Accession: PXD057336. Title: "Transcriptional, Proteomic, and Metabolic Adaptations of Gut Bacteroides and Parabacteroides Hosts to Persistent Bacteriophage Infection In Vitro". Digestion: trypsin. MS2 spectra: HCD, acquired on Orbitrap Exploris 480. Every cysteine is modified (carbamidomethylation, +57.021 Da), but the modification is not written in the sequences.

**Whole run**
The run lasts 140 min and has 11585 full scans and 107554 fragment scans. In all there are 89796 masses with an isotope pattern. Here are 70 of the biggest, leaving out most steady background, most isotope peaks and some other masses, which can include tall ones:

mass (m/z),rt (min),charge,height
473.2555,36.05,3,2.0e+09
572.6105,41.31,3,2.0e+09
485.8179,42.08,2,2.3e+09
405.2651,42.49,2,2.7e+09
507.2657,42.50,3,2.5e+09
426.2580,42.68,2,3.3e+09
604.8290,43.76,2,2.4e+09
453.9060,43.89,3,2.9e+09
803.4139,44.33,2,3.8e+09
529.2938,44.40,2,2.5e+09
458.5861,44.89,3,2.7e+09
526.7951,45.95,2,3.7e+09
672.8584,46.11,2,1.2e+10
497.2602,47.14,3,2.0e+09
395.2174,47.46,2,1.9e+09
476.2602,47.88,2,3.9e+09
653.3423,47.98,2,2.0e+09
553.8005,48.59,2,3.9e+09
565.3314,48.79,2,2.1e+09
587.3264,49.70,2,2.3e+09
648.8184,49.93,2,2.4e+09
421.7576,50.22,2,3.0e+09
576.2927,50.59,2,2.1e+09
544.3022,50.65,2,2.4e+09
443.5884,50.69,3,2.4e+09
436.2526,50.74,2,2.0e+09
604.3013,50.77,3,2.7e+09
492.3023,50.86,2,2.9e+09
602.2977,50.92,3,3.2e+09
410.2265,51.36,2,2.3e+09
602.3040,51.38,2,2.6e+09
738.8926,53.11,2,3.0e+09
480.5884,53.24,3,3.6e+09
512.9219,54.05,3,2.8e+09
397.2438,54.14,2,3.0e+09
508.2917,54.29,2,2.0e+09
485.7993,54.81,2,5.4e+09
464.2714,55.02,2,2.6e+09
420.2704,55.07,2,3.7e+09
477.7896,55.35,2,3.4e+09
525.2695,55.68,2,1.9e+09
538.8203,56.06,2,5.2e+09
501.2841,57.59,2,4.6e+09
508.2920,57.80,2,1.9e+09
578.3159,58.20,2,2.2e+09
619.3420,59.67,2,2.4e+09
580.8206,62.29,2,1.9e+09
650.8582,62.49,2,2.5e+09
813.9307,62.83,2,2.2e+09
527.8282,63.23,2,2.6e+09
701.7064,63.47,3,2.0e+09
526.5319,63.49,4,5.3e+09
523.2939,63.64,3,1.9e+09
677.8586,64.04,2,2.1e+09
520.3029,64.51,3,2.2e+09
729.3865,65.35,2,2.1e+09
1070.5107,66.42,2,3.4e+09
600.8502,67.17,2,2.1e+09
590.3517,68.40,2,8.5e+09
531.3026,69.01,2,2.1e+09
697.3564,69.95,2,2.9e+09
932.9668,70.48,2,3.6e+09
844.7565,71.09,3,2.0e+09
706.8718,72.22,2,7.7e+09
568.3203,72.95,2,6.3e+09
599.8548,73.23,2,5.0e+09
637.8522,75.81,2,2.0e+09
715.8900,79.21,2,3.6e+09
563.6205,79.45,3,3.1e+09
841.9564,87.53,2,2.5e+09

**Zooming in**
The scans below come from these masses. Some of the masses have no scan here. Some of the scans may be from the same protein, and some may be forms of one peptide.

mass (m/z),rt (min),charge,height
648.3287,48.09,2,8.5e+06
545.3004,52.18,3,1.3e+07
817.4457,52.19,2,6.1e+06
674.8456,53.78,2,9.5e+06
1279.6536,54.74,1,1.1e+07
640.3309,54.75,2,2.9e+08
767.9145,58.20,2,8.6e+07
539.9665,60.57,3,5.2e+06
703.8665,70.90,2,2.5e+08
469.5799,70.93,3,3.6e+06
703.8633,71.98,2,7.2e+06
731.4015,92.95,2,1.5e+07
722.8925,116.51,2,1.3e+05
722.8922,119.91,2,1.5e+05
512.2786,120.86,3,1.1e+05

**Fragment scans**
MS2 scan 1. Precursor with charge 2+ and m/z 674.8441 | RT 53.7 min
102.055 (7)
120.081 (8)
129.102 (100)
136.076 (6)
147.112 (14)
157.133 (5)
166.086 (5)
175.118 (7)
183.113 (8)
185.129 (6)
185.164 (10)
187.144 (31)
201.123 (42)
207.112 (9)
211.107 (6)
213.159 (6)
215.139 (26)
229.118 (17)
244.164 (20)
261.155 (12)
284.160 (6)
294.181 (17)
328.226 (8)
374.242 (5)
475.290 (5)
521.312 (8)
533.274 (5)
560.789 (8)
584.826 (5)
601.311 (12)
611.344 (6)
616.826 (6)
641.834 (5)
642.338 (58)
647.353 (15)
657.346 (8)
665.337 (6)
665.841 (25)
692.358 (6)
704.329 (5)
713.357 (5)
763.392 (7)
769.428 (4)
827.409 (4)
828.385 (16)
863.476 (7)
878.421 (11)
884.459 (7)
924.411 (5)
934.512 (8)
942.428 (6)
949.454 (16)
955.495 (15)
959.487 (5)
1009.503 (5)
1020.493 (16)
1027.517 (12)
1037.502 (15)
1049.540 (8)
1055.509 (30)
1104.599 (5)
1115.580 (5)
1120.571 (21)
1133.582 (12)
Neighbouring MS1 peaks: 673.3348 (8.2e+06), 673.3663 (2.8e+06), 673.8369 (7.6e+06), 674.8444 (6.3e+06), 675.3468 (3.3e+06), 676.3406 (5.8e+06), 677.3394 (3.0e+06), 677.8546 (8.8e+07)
Assigned peaks:
ion	m/z
y1 +F	166.086
y2 +K	294.181
y5 +GGL	521.312
y8 +ARN[Deamidated]	863.476
y9 +A	934.512
y10 +D	1049.540
y11 +A	1120.571
y11^2+	560.789
b2 +EV	229.118
b7	713.357
b8 +N[Deamidated]	828.385
b10 +GG	942.428
b11 +L	1055.509
y12-18^2+	601.311
b2-18	211.107
b10-18	924.411
b11-18	1037.502
a1	102.055
a2	201.123
a11	1027.517
parent-18^2+	665.841
F immonium	120.081
Best candidate: EVADAARN[Deamidated]GGLKF
Confidence: almost certain
Other contenders: nothing close
From: Large ribosomal subunit protein uL18 (rplR, A0A3E4L2C6, Bacteroides intestinalis)

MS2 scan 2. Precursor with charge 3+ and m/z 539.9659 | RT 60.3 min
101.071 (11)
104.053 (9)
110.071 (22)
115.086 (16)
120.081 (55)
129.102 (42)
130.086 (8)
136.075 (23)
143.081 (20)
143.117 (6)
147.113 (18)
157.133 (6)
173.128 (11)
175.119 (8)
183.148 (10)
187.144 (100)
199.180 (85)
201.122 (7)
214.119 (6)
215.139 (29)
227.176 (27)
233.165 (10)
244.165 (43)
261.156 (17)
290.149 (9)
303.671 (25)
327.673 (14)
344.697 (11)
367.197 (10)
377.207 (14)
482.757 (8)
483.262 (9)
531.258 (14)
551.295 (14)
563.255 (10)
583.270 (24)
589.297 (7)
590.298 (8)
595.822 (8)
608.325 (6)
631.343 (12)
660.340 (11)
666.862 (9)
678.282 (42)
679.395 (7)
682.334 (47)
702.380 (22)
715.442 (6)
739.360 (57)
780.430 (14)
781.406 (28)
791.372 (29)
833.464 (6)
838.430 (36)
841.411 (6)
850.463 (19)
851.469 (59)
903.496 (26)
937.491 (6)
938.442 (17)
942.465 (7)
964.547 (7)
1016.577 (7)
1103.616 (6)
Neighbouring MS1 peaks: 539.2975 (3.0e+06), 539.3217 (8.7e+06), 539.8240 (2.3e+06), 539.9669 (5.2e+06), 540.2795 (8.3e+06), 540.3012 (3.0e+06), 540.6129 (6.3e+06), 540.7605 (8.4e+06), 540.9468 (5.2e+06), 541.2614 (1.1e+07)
Assigned peaks:
ion	m/z
y1 +K	147.113
y2 +P	244.165
y8	903.496
y9 +L	1016.577
y10 +S	1103.616
y11^2+ +S	595.822
y12^2+ +A	631.343
y13^2+ +A	666.862
y14^2+ +A	702.380
b2 +TL	215.139
y1-18	129.102
y1-17	130.086
a2	187.144
internal AAA	214.119
M immonium	104.053
Best candidate: TLAAASSLGMTEKLPK
Confidence: almost certain
Other contenders: nothing close
From: Large ribosomal subunit protein uL18 (rplR, A0A3E4L2C6, Bacteroides intestinalis)
Looks chimeric with: SLVHNMVVGVSEGYK, charge 3, m/z 540.28; its peaks: b2 201.122, y3 367.197, b5 551.295, y5 583.270, b6 682.334, y7 739.360, b7 781.406, y8 838.430, b9 937.491

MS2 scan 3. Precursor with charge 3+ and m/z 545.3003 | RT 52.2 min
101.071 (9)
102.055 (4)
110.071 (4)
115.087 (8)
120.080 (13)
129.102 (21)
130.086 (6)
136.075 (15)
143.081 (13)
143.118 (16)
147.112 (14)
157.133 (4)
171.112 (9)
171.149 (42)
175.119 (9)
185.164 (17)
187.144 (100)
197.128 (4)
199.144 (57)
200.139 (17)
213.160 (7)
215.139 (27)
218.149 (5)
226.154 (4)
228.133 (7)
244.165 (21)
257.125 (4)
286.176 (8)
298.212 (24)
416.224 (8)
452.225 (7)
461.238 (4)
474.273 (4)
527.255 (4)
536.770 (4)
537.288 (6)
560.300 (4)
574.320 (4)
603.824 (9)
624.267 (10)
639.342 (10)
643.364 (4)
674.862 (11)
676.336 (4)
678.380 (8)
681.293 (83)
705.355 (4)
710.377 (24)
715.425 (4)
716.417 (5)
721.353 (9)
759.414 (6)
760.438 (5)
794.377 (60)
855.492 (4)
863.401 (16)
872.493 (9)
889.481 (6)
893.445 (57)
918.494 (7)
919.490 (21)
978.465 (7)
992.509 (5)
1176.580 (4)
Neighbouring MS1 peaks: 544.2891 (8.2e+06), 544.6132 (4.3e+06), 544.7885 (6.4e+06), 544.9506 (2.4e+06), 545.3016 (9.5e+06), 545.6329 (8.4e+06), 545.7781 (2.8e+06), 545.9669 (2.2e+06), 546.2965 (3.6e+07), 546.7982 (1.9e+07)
Compared with scan 2, this peptide measures about 16.00 Da heavier. The peaks in common include that scan's b2, y1 and y2. Shifted by that mass, divided by the ion's charge: that scan's y8 to 919.490, y11^2+ to 603.824, y12^2+ to 639.342, y13^2+ to 674.862, y14^2+ to 710.377.
Assigned peaks:
ion	m/z
y1 +K	147.112
y2 +P	244.165
y6	715.425
y8 +GM[Oxidation]	919.490
y10^2+ +SL	560.300
y11^2+ +S	603.824
y12^2+ +A	639.342
y13^2+ +A	674.862
y14^2+ +A	710.377
b2 +TL	215.139
b3 +A	286.176
y1-18	129.102
y1-17	130.086
y2-18	226.154
y8-64	855.492
y14-64^2+	678.380
b2-18	197.128
a2	187.144
E immonium	102.055
Best candidate: TLAAASSLGM[Oxidation]TEKLPK
Confidence: almost certain
Other contenders: nothing close
From: Large ribosomal subunit protein uL18 (rplR, A0A3E4L2C6, Bacteroides intestinalis)
Looks chimeric with: VVVIGGDNYR, charge 2, m/z 546.30; its peaks: y1 175.119, b2 199.144, b3 298.212, y3 452.225, y6 681.293, y7 794.377, y8 893.445, y9 992.509

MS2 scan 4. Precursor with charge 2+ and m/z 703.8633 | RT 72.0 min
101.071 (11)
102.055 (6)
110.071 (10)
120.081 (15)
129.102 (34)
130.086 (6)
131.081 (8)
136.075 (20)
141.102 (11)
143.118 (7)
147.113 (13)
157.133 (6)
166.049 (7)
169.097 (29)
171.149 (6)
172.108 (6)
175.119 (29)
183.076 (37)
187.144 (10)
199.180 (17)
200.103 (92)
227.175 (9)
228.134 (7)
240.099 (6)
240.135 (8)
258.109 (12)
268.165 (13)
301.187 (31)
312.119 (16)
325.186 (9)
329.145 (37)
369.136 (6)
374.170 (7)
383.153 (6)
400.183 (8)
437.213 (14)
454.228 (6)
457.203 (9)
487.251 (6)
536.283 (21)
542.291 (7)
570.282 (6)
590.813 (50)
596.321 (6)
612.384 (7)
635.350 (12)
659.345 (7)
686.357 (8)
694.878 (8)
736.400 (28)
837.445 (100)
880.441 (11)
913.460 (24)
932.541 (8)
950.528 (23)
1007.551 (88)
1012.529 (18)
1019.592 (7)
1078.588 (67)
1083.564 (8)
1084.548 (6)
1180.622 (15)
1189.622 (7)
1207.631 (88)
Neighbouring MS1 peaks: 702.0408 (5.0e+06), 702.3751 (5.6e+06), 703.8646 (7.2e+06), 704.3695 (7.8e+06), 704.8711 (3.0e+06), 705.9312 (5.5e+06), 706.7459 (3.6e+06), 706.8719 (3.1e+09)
Assigned peaks:
ion	m/z
y1 +R	175.119
y3 +FD	437.213
y4 +V	536.283
y5 +V	635.350
y6 +T	736.400
y7 +T	837.445
y8 +I	950.528
y9 +G	1007.551
y10 +A	1078.588
y11 +E	1207.631
b2 +AQ	200.103
b3 +E	329.145
b4 +A	400.183
b5 +G	457.203
b6 +I	570.282
y11-18	1189.622
y12-18^2+	659.345
b2-17	183.076
b3-17	312.119
b4-17	383.153
a2	172.108
a6	542.291
internal QE-18	240.099
internal QE	258.109
Q immonium	101.071
E immonium	102.055
F immonium	120.081
Best candidate: AQEAGITTVVFDR
Confidence: almost certain
Other contenders: nothing close
From: Large ribosomal subunit protein uL18 (rplR, A0A3E4L2C6, Bacteroides intestinalis)

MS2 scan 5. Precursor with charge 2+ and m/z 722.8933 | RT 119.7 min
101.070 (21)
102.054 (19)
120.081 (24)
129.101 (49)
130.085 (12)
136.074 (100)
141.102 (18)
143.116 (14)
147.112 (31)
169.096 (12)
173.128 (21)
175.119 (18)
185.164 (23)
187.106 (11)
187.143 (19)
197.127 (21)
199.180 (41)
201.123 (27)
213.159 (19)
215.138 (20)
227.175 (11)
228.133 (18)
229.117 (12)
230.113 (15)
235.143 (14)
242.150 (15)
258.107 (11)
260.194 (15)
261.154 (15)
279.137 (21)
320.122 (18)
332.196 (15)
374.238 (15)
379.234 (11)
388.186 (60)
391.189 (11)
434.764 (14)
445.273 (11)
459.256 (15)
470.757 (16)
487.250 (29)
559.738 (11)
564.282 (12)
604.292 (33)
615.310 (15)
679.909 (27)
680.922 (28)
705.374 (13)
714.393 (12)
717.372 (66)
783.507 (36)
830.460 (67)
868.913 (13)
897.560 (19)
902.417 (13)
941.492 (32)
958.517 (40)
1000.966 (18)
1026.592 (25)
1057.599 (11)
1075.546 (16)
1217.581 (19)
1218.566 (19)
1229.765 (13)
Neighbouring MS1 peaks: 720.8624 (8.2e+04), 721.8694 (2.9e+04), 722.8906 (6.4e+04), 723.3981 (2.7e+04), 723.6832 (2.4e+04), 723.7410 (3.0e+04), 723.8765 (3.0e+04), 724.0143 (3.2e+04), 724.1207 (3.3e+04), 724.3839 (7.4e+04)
Assigned peaks:
ion	m/z
y1 +K	147.112
y3 +GG	261.154
y4 +L	374.238
y6 +DD	604.292
y7 +I	717.372
y8 +L	830.460
y9 +Q	958.517
b3 +[Gln->pyro-Glu]-QIY	388.186
b4 +V	487.250
b5 +Q	615.310
y1-18	129.101
y1-17	130.085
y2-17	187.106
y9-17	941.492
y9-18^2+	470.757
a2	197.127
a4	459.256
internal LGG	228.133
Q immonium	101.070
Y immonium	136.074
Best candidate: [Gln->pyro-Glu]-QIYVQLIDDLGGK
Confidence: highly likely
Other contenders: nothing close
From: Large ribosomal subunit protein uL18 (rplR, A0A3E4L2C6, Bacteroides intestinalis)

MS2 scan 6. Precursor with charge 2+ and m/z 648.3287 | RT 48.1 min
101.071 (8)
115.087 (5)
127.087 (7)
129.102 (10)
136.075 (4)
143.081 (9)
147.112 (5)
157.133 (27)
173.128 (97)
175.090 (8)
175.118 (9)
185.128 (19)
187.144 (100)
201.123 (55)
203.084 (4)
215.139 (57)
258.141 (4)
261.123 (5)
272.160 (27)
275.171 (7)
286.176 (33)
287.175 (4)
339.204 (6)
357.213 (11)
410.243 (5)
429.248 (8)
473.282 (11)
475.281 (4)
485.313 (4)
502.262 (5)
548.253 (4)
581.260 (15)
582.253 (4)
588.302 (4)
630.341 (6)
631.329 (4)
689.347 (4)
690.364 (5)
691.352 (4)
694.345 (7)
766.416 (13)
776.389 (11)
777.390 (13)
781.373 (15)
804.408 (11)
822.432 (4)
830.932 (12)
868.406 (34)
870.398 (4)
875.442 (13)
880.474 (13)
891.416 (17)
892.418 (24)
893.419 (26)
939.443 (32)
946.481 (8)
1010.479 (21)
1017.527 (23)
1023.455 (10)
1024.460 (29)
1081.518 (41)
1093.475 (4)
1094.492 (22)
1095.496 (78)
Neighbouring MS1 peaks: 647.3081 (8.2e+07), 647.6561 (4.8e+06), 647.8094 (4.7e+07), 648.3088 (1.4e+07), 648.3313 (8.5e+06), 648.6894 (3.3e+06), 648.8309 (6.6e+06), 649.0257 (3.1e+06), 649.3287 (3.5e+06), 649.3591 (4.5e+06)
Compared with scan 3, the neutral mass is about 338.24 Da lighter. Recurring here: that scan's b2, b3 and y1. Moved by the same mass: scan 3's y8 to 581.260 (y5 here).
Assigned peaks:
ion	m/z
y1 +K	147.112
y5	581.260
y6 +L	694.345
y7 +S	781.373
y8 +S	868.406
y9 +A	939.443
y10 +A	1010.479
y11 +A	1081.518
b2 +TL	215.139
b3 +A	286.176
b4 +A	357.213
y1-18	129.102
y2-18	258.141
y6-64	630.341
y8-64	804.408
y9-64	875.442
y10-64	946.481
b4-18	339.204
b5-18	410.243
a2	187.144
Best candidate: TLAAASSLGM[Oxidation]TEK
Confidence: almost certain
Other contenders: nothing close
From: Large ribosomal subunit protein uL18 (rplR, A0A3E4L2C6, Bacteroides intestinalis)
Looks chimeric with: TVAMDSTDGLQR, charge 2, m/z 647.31; its peaks: y1 175.118, b2 201.123, b3 272.160, y4 473.282, y7 776.389, y8 891.416

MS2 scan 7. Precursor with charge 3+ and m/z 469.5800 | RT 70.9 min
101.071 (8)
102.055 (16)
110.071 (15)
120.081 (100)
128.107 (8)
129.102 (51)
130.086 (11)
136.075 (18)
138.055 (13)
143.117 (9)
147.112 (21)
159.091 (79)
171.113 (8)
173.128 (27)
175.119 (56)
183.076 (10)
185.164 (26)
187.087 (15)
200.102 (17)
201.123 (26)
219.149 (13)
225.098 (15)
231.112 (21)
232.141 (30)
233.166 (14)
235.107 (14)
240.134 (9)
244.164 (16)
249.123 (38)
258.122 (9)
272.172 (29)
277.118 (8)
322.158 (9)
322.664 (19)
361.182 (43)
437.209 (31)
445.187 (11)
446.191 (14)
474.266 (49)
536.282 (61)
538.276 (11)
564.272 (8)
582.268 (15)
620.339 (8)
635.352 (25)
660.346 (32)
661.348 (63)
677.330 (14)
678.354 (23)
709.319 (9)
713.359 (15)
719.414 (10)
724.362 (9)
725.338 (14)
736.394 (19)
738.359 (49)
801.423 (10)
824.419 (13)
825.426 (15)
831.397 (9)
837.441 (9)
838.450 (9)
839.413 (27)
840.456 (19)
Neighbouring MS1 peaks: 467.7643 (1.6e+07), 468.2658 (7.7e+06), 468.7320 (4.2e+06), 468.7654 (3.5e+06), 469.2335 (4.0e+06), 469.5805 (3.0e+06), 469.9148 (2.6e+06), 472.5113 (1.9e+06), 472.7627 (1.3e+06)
The same neutral mass as scan 4, in a different charge state. Recurring here: scan 4's b2, y1, y3, y4, y5, y6 and y7.
Assigned peaks:
ion	m/z
y1 +R	175.119
y3 +FD	437.209
y4 +V	536.282
y5 +V	635.352
y6 +T	736.394
y7 +T	837.441
b2 +AQ	200.102
b2-17	183.076
Q immonium	101.071
E immonium	102.055
F immonium	120.081
y7 13C	838.450
Best candidate: AQEAGITTVVFDR
Confidence: almost certain
Other contenders: nothing close
From: Large ribosomal subunit protein uL18 (rplR, A0A3E4L2C6, Bacteroides intestinalis)

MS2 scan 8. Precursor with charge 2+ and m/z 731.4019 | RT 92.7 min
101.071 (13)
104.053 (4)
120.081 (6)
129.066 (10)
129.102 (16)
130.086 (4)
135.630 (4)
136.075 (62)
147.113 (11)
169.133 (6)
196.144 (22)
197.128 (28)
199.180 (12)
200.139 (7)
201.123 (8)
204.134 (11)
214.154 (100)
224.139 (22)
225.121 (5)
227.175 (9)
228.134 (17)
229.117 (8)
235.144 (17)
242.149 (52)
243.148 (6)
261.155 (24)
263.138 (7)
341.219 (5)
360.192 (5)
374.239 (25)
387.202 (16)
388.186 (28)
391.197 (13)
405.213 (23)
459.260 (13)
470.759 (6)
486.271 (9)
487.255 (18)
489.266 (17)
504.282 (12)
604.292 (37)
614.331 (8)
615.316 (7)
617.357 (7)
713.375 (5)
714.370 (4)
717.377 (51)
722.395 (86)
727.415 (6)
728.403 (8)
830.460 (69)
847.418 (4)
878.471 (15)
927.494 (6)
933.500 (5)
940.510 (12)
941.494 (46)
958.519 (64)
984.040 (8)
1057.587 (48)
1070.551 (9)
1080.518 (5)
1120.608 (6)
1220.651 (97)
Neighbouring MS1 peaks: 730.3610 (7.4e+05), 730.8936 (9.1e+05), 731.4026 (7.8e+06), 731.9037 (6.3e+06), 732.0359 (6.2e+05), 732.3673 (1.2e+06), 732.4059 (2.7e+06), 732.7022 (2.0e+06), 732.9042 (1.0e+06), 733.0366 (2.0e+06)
Compared with scan 5, the neutral mass is about 17.02 Da heavier. The peaks in common include scan 5's y1, y3, y4, y6, y7, y8 and y9. Moved by the same mass: that scan's b3 to 405.213.
Assigned peaks:
ion	m/z
y1 +K	147.113
y2 +G	204.134
y3 +G	261.155
y4 +L	374.239
y5 +D	489.266
y6 +D	604.292
y7 +I	717.377
y8 +L	830.460
y9 +Q	958.519
y10 +V	1057.587
y11 +Y	1220.651
b2 +QI	242.149
b3 +Y	405.213
b4 +V	504.282
y1-18	129.102
y1-17	130.086
y9-18	940.510
y9-17	941.494
y9-18^2+	470.759
b2-18	224.139
b2-17	225.121
b3-18	387.202
b3-17	388.186
b4-18	486.271
b4-17	487.255
b5-18	614.331
b5-17	615.316
b6-18	727.415
b6-17	728.403
b9-18	1070.551
a1	101.071
a2	214.154
parent-18^2+	722.395
internal LI-28	199.180
internal VQ-28	200.139
internal ID-28	201.123
internal LI	227.175
internal VQ	228.134
internal ID	229.117
internal YV-28	235.144
internal YV	263.138
internal VQL	341.219
internal YVQ	391.197
Y immonium	136.075
Best candidate: QIYVQLIDDLGGK
Confidence: almost certain
Other contenders: nothing close
From: Large ribosomal subunit protein uL18 (rplR, A0A3E4L2C6, Bacteroides intestinalis)

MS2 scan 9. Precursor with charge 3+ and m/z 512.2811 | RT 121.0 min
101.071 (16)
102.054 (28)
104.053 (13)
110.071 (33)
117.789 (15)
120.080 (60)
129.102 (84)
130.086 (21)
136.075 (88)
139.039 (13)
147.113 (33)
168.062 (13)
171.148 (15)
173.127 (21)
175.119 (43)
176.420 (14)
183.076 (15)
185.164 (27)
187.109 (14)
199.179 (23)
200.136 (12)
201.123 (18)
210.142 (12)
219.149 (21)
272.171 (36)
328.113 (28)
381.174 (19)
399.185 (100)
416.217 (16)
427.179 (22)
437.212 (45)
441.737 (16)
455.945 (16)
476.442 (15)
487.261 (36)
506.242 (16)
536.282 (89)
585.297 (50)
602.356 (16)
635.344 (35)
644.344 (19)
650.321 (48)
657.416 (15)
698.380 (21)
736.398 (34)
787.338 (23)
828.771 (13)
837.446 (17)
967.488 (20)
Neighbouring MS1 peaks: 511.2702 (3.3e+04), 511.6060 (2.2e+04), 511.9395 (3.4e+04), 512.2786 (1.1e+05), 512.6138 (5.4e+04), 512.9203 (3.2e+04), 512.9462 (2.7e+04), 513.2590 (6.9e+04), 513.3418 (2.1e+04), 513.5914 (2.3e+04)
Relative to scan 7, this peptide measures about 128.10 Da heavier. The peaks in common include scan 7's y1, y3, y4, y5, y6 and y7.
Assigned peaks:
ion	m/z
y1 +R	175.119
y3 +FD	437.212
y4 +V	536.282
y5 +V	635.344
y6 +T	736.398
y7 +T	837.446
b2 +KA	200.136
b6	585.297
b7 +I	698.380
b9-18^2+	441.737
Q immonium	101.071
E immonium	102.054
F immonium	120.080
Best candidate: KAQEAGITTVVFDR
Confidence: almost certain
Other contenders: nothing close
From: Large ribosomal subunit protein uL18 (rplR, A0A3E4L2C6, Bacteroides intestinalis)

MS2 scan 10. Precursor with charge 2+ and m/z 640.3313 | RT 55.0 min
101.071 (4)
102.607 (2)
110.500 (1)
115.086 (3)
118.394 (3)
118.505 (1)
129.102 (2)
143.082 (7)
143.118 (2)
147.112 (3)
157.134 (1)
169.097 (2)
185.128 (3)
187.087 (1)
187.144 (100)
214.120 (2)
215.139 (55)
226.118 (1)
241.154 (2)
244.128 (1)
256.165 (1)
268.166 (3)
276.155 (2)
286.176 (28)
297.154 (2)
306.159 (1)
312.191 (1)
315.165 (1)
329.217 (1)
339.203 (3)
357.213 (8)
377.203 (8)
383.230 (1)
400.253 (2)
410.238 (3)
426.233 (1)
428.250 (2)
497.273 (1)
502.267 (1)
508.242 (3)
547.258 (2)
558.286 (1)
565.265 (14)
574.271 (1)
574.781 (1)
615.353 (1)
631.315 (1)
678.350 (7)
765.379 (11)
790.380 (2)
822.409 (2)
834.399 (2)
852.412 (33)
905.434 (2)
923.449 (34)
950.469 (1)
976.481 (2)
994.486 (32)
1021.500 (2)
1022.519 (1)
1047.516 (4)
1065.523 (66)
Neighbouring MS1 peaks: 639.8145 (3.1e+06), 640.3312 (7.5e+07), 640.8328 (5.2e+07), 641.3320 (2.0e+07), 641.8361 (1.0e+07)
Against scan 6, this peptide measures about 15.99 Da lighter. Recurring here: that scan's b2, b3, b4 and y1. Shifted by that mass: scan 6's y5 to 565.265, y6 to 678.350, y7 to 765.379, y8 to 852.412, y9 to 923.449.
Assigned peaks:
ion	m/z
y1 +K	147.112
y2 +E	276.155
y3 +T	377.203
y4 +M	508.242
y5 +G	565.265
y6 +L	678.350
y7 +S	765.379
y8 +S	852.412
y9 +A	923.449
y10 +A	994.486
y11 +A	1065.523
b2 +TL	215.139
b3 +A	286.176
b4 +A	357.213
b5 +A	428.250
y1-18	129.102
y5-18	547.258
y8-18	834.399
y9-18	905.434
y10-18	976.481
y11-18	1047.516
b3-18	268.166
b4-18	339.203
b5-18	410.238
b6-18	497.273
a2	187.144
a4	329.217
a5	400.253
internal AA-28	115.086
internal AA	143.082
internal LA-28	157.134
internal LA	185.128
internal AAA	214.120
internal LAA	256.165
Best candidate: TLAAASSLGMTEK
Confidence: almost certain
Other contenders: nothing close
From: Large ribosomal subunit protein uL18 (rplR, A0A3E4L2C6, Bacteroides intestinalis)

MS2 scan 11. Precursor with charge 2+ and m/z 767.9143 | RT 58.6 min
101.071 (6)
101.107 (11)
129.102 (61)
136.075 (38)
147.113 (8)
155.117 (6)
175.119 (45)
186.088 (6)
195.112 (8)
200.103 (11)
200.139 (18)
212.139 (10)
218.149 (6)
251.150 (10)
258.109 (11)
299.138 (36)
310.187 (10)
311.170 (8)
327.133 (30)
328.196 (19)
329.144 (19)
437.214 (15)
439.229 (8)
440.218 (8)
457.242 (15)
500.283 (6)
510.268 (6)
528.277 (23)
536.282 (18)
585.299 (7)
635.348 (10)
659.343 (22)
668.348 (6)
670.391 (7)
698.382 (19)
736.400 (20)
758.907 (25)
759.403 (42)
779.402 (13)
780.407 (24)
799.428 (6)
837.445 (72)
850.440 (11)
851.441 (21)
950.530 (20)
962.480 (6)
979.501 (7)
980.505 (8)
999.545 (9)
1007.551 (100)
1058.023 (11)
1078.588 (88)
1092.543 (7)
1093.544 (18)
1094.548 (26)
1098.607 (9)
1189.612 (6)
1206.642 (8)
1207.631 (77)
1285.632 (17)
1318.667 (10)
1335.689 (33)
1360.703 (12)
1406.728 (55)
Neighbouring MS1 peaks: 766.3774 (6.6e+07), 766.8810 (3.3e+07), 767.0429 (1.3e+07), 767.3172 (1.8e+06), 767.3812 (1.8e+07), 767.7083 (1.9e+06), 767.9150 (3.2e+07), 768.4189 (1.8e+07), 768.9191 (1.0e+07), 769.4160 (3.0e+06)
Same neutral mass as scan 9, at another charge, but 62 min earlier. The peaks in common include that scan's b6, b7, y1, y3, y4, y5, y6 and y7.
Assigned peaks:
ion	m/z
y1 +R	175.119
y3 +FD	437.214
y4 +V	536.282
y5 +V	635.348
y6 +T	736.400
y7 +T	837.445
y8 +I	950.530
y9 +G	1007.551
y10 +A	1078.588
y11 +E	1207.631
y12 +Q	1335.689
y12^2+	668.348
y13 +A	1406.728
b2 +KA	200.139
b3 +Q	328.196
b4 +E	457.242
b5 +A	528.277
b6 +G	585.299
b7 +I	698.382
b8 +T	799.428
b10 +TV	999.545
b11 +V	1098.607
b13 +FD	1360.703
y11-18	1189.612
y12-17	1318.667
y12-18^2+	659.343
b3-18	310.187
b3-17	311.170
b4-18	439.229
b4-17	440.218
b5-18	510.268
a1	101.107
a5	500.283
a7	670.391
parent-18^2+	758.907
parent-17^2+	759.403
internal AQ	200.103
internal QE	258.109
internal AQE	329.144
Q immonium	101.071
Best candidate: KAQEAGITTVVFDR
Confidence: almost certain
Other contenders: nothing close
From: Large ribosomal subunit protein uL18 (rplR, A0A3E4L2C6, Bacteroides intestinalis)

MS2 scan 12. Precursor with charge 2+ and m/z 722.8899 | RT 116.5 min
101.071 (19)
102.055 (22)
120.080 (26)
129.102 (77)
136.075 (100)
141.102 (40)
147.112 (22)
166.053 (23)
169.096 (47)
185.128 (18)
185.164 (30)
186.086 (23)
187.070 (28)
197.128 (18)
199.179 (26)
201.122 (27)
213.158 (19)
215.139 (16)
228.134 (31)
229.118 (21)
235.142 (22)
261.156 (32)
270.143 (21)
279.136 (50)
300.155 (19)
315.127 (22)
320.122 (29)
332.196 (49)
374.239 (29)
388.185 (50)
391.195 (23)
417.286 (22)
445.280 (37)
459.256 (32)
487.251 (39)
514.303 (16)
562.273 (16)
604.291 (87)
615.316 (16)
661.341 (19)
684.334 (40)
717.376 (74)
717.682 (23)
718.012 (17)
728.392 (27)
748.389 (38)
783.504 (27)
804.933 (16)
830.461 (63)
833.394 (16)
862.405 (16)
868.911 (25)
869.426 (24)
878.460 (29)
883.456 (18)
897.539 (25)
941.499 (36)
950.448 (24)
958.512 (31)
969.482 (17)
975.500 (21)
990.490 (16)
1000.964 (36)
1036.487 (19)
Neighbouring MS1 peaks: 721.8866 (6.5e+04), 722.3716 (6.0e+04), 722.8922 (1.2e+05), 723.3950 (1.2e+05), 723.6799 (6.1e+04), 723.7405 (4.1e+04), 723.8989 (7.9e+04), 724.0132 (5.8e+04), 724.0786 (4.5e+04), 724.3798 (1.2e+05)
Same precursor as scan 5, but 3 min earlier. Shared peaks include scan 5's b5, y1, y3, y4, y6, y7, y8 and y9.
Assigned peaks:
ion	m/z
y1 +K	147.112
y3 +GG	261.156
y4 +L	374.239
y6 +DD	604.291
y7 +I	717.376
y8 +L	830.461
y9 +Q	958.512
b3 +[Gln->pyro-Glu]-QIY	388.185
b4 +V	487.251
b5 +Q	615.316
b6 +L	728.392
y1-18	129.102
y9-17	941.499
a2	197.128
a4	459.256
internal LGG	228.134
internal YVQ	391.195
Q immonium	101.071
Y immonium	136.075
Best candidate: [Gln->pyro-Glu]-QIYVQLIDDLGGK
Confidence: almost certain
Other contenders: nothing close
From: Large ribosomal subunit protein uL18 (rplR, A0A3E4L2C6, Bacteroides intestinalis)

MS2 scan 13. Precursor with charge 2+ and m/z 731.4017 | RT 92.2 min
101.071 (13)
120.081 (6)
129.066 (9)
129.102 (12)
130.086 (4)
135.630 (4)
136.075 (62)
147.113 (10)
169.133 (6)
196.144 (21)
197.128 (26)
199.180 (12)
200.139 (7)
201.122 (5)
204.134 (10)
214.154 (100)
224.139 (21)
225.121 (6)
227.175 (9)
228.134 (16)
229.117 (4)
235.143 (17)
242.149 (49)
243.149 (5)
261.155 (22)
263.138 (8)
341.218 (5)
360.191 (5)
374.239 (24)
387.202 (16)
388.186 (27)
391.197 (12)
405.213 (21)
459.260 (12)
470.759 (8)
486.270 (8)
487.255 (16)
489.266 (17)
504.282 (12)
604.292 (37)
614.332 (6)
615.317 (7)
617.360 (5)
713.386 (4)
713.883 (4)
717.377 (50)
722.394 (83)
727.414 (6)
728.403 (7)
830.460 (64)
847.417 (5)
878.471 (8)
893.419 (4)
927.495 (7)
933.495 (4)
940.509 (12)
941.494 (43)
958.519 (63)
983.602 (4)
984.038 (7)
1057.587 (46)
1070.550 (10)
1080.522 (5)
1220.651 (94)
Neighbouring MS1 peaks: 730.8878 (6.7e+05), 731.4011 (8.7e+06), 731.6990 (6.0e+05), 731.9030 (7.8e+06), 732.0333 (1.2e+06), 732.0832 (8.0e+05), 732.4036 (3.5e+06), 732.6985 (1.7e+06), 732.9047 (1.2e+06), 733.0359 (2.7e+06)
Same precursor as scan 8 and at about the same time. Shared peaks include that scan's y4, y5, y6, y7, y8, y9, y10 and y11.
Assigned peaks:
ion	m/z
y1 +K	147.113
y2 +G	204.134
y3 +G	261.155
y4 +L	374.239
y5 +D	489.266
y6 +D	604.292
y7 +I	717.377
y8 +L	830.460
y9 +Q	958.519
y10 +V	1057.587
y11 +Y	1220.651
b2 +QI	242.149
b3 +Y	405.213
b4 +V	504.282
y1-18	129.102
y1-17	130.086
y9-18	940.509
y9-17	941.494
y9-18^2+	470.759
b2-18	224.139
b2-17	225.121
b3-18	387.202
b3-17	388.186
b4-18	486.270
b4-17	487.255
b5-18	614.332
b5-17	615.317
b6-18	727.414
b6-17	728.403
b9-18	1070.550
a1	101.071
a2	214.154
parent-18^2+	722.394
internal LI-28	199.180
internal VQ-28	200.139
internal ID-28	201.122
internal LI	227.175
internal VQ	228.134
internal ID	229.117
internal YV-28	235.143
internal YV	263.138
internal VQL	341.218
internal YVQ	391.197
Y immonium	136.075
Best candidate: QIYVQLIDDLGGK
Confidence: almost certain
Other contenders: nothing close
From: Large ribosomal subunit protein uL18 (rplR, A0A3E4L2C6, Bacteroides intestinalis)

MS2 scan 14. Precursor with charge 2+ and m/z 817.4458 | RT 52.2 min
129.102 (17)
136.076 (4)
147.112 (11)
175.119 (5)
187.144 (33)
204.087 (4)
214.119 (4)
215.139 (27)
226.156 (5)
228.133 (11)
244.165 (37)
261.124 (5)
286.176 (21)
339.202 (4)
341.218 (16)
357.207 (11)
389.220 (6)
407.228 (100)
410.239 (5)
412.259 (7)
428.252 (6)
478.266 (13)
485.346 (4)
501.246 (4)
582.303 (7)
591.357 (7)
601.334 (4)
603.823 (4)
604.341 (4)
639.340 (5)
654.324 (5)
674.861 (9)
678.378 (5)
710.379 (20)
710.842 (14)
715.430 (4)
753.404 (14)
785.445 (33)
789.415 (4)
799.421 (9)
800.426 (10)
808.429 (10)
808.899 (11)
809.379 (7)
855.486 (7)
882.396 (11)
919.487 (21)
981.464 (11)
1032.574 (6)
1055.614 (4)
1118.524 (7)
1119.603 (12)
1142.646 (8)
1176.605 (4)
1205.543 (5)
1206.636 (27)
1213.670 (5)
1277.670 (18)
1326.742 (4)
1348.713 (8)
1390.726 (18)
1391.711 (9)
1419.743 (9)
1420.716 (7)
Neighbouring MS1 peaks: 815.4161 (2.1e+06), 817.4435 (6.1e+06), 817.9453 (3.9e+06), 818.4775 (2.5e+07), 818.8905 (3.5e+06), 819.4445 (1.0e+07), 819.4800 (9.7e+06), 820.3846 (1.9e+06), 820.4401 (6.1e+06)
Same neutral mass as scan 3, in a different charge state and at about the same time. Recurring here: scan 3's y1, y2, y6, y8, y11^2+, y12^2+, y13^2+ and y14^2+.
Assigned peaks:
ion	m/z
y1 +K	147.112
y2 +P	244.165
y4 +KL	485.346
y6 +TE	715.430
y8 +GM[Oxidation]	919.487
y9 +L	1032.574
y10 +S	1119.603
y11 +S	1206.636
y11^2+	603.823
y12 +A	1277.670
y12^2+	639.340
y13 +A	1348.713
y13^2+	674.861
y14 +A	1419.743
y14^2+	710.379
b2 +TL	215.139
b3 +A	286.176
b4 +A	357.207
b5 +A	428.252
b14	1390.726
y1-18	129.102
y2-18	226.156
y8-64	855.486
y10-64	1055.614
y11-64	1142.646
y12-64	1213.670
y14-64^2+	678.378
b4-18	339.202
b5-18	410.239
a2	187.144
parent-64^2+	785.445
parent-18^2+	808.429
internal AAA	214.119
Best candidate: TLAAASSLGM[Oxidation]TEKLPK
Confidence: almost certain
Other contenders: nothing close
From: Large ribosomal subunit protein uL18 (rplR, A0A3E4L2C6, Bacteroides intestinalis)

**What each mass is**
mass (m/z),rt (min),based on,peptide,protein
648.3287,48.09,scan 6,TLAAASSLGM[Oxidation]TEK,rplR
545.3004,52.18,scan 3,TLAAASSLGM[Oxidation]TEKLPK,rplR
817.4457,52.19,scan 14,TLAAASSLGM[Oxidation]TEKLPK,rplR
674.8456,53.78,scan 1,EVADAARN[Deamidated]GGLKF,rplR
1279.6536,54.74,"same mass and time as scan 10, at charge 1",TLAAASSLGMTEK,rplR
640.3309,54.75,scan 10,TLAAASSLGMTEK,rplR
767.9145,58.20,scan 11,KAQEAGITTVVFDR,rplR
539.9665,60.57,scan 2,TLAAASSLGMTEKLPK,rplR
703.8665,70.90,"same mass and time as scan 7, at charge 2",AQEAGITTVVFDR,rplR
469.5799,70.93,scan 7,AQEAGITTVVFDR,rplR
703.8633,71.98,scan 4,AQEAGITTVVFDR,rplR
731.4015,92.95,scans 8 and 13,QIYVQLIDDLGGK,rplR
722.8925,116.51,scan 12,[Gln->pyro-Glu]-QIYVQLIDDLGGK,rplR
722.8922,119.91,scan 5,[Gln->pyro-Glu]-QIYVQLIDDLGGK,rplR
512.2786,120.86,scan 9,KAQEAGITTVVFDR,rplR

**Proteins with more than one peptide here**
- Scans 1, 2, 3, 4, 5, 6, 7, 8, 9, 10, 11, 12, 13 and 14: 6 peptides of Large ribosomal subunit protein uL18 (rplR, A0A3E4L2C6, Bacteroides intestinalis). These scans cover residues 36-64, 78-91 and 102-114 of its 114 residues.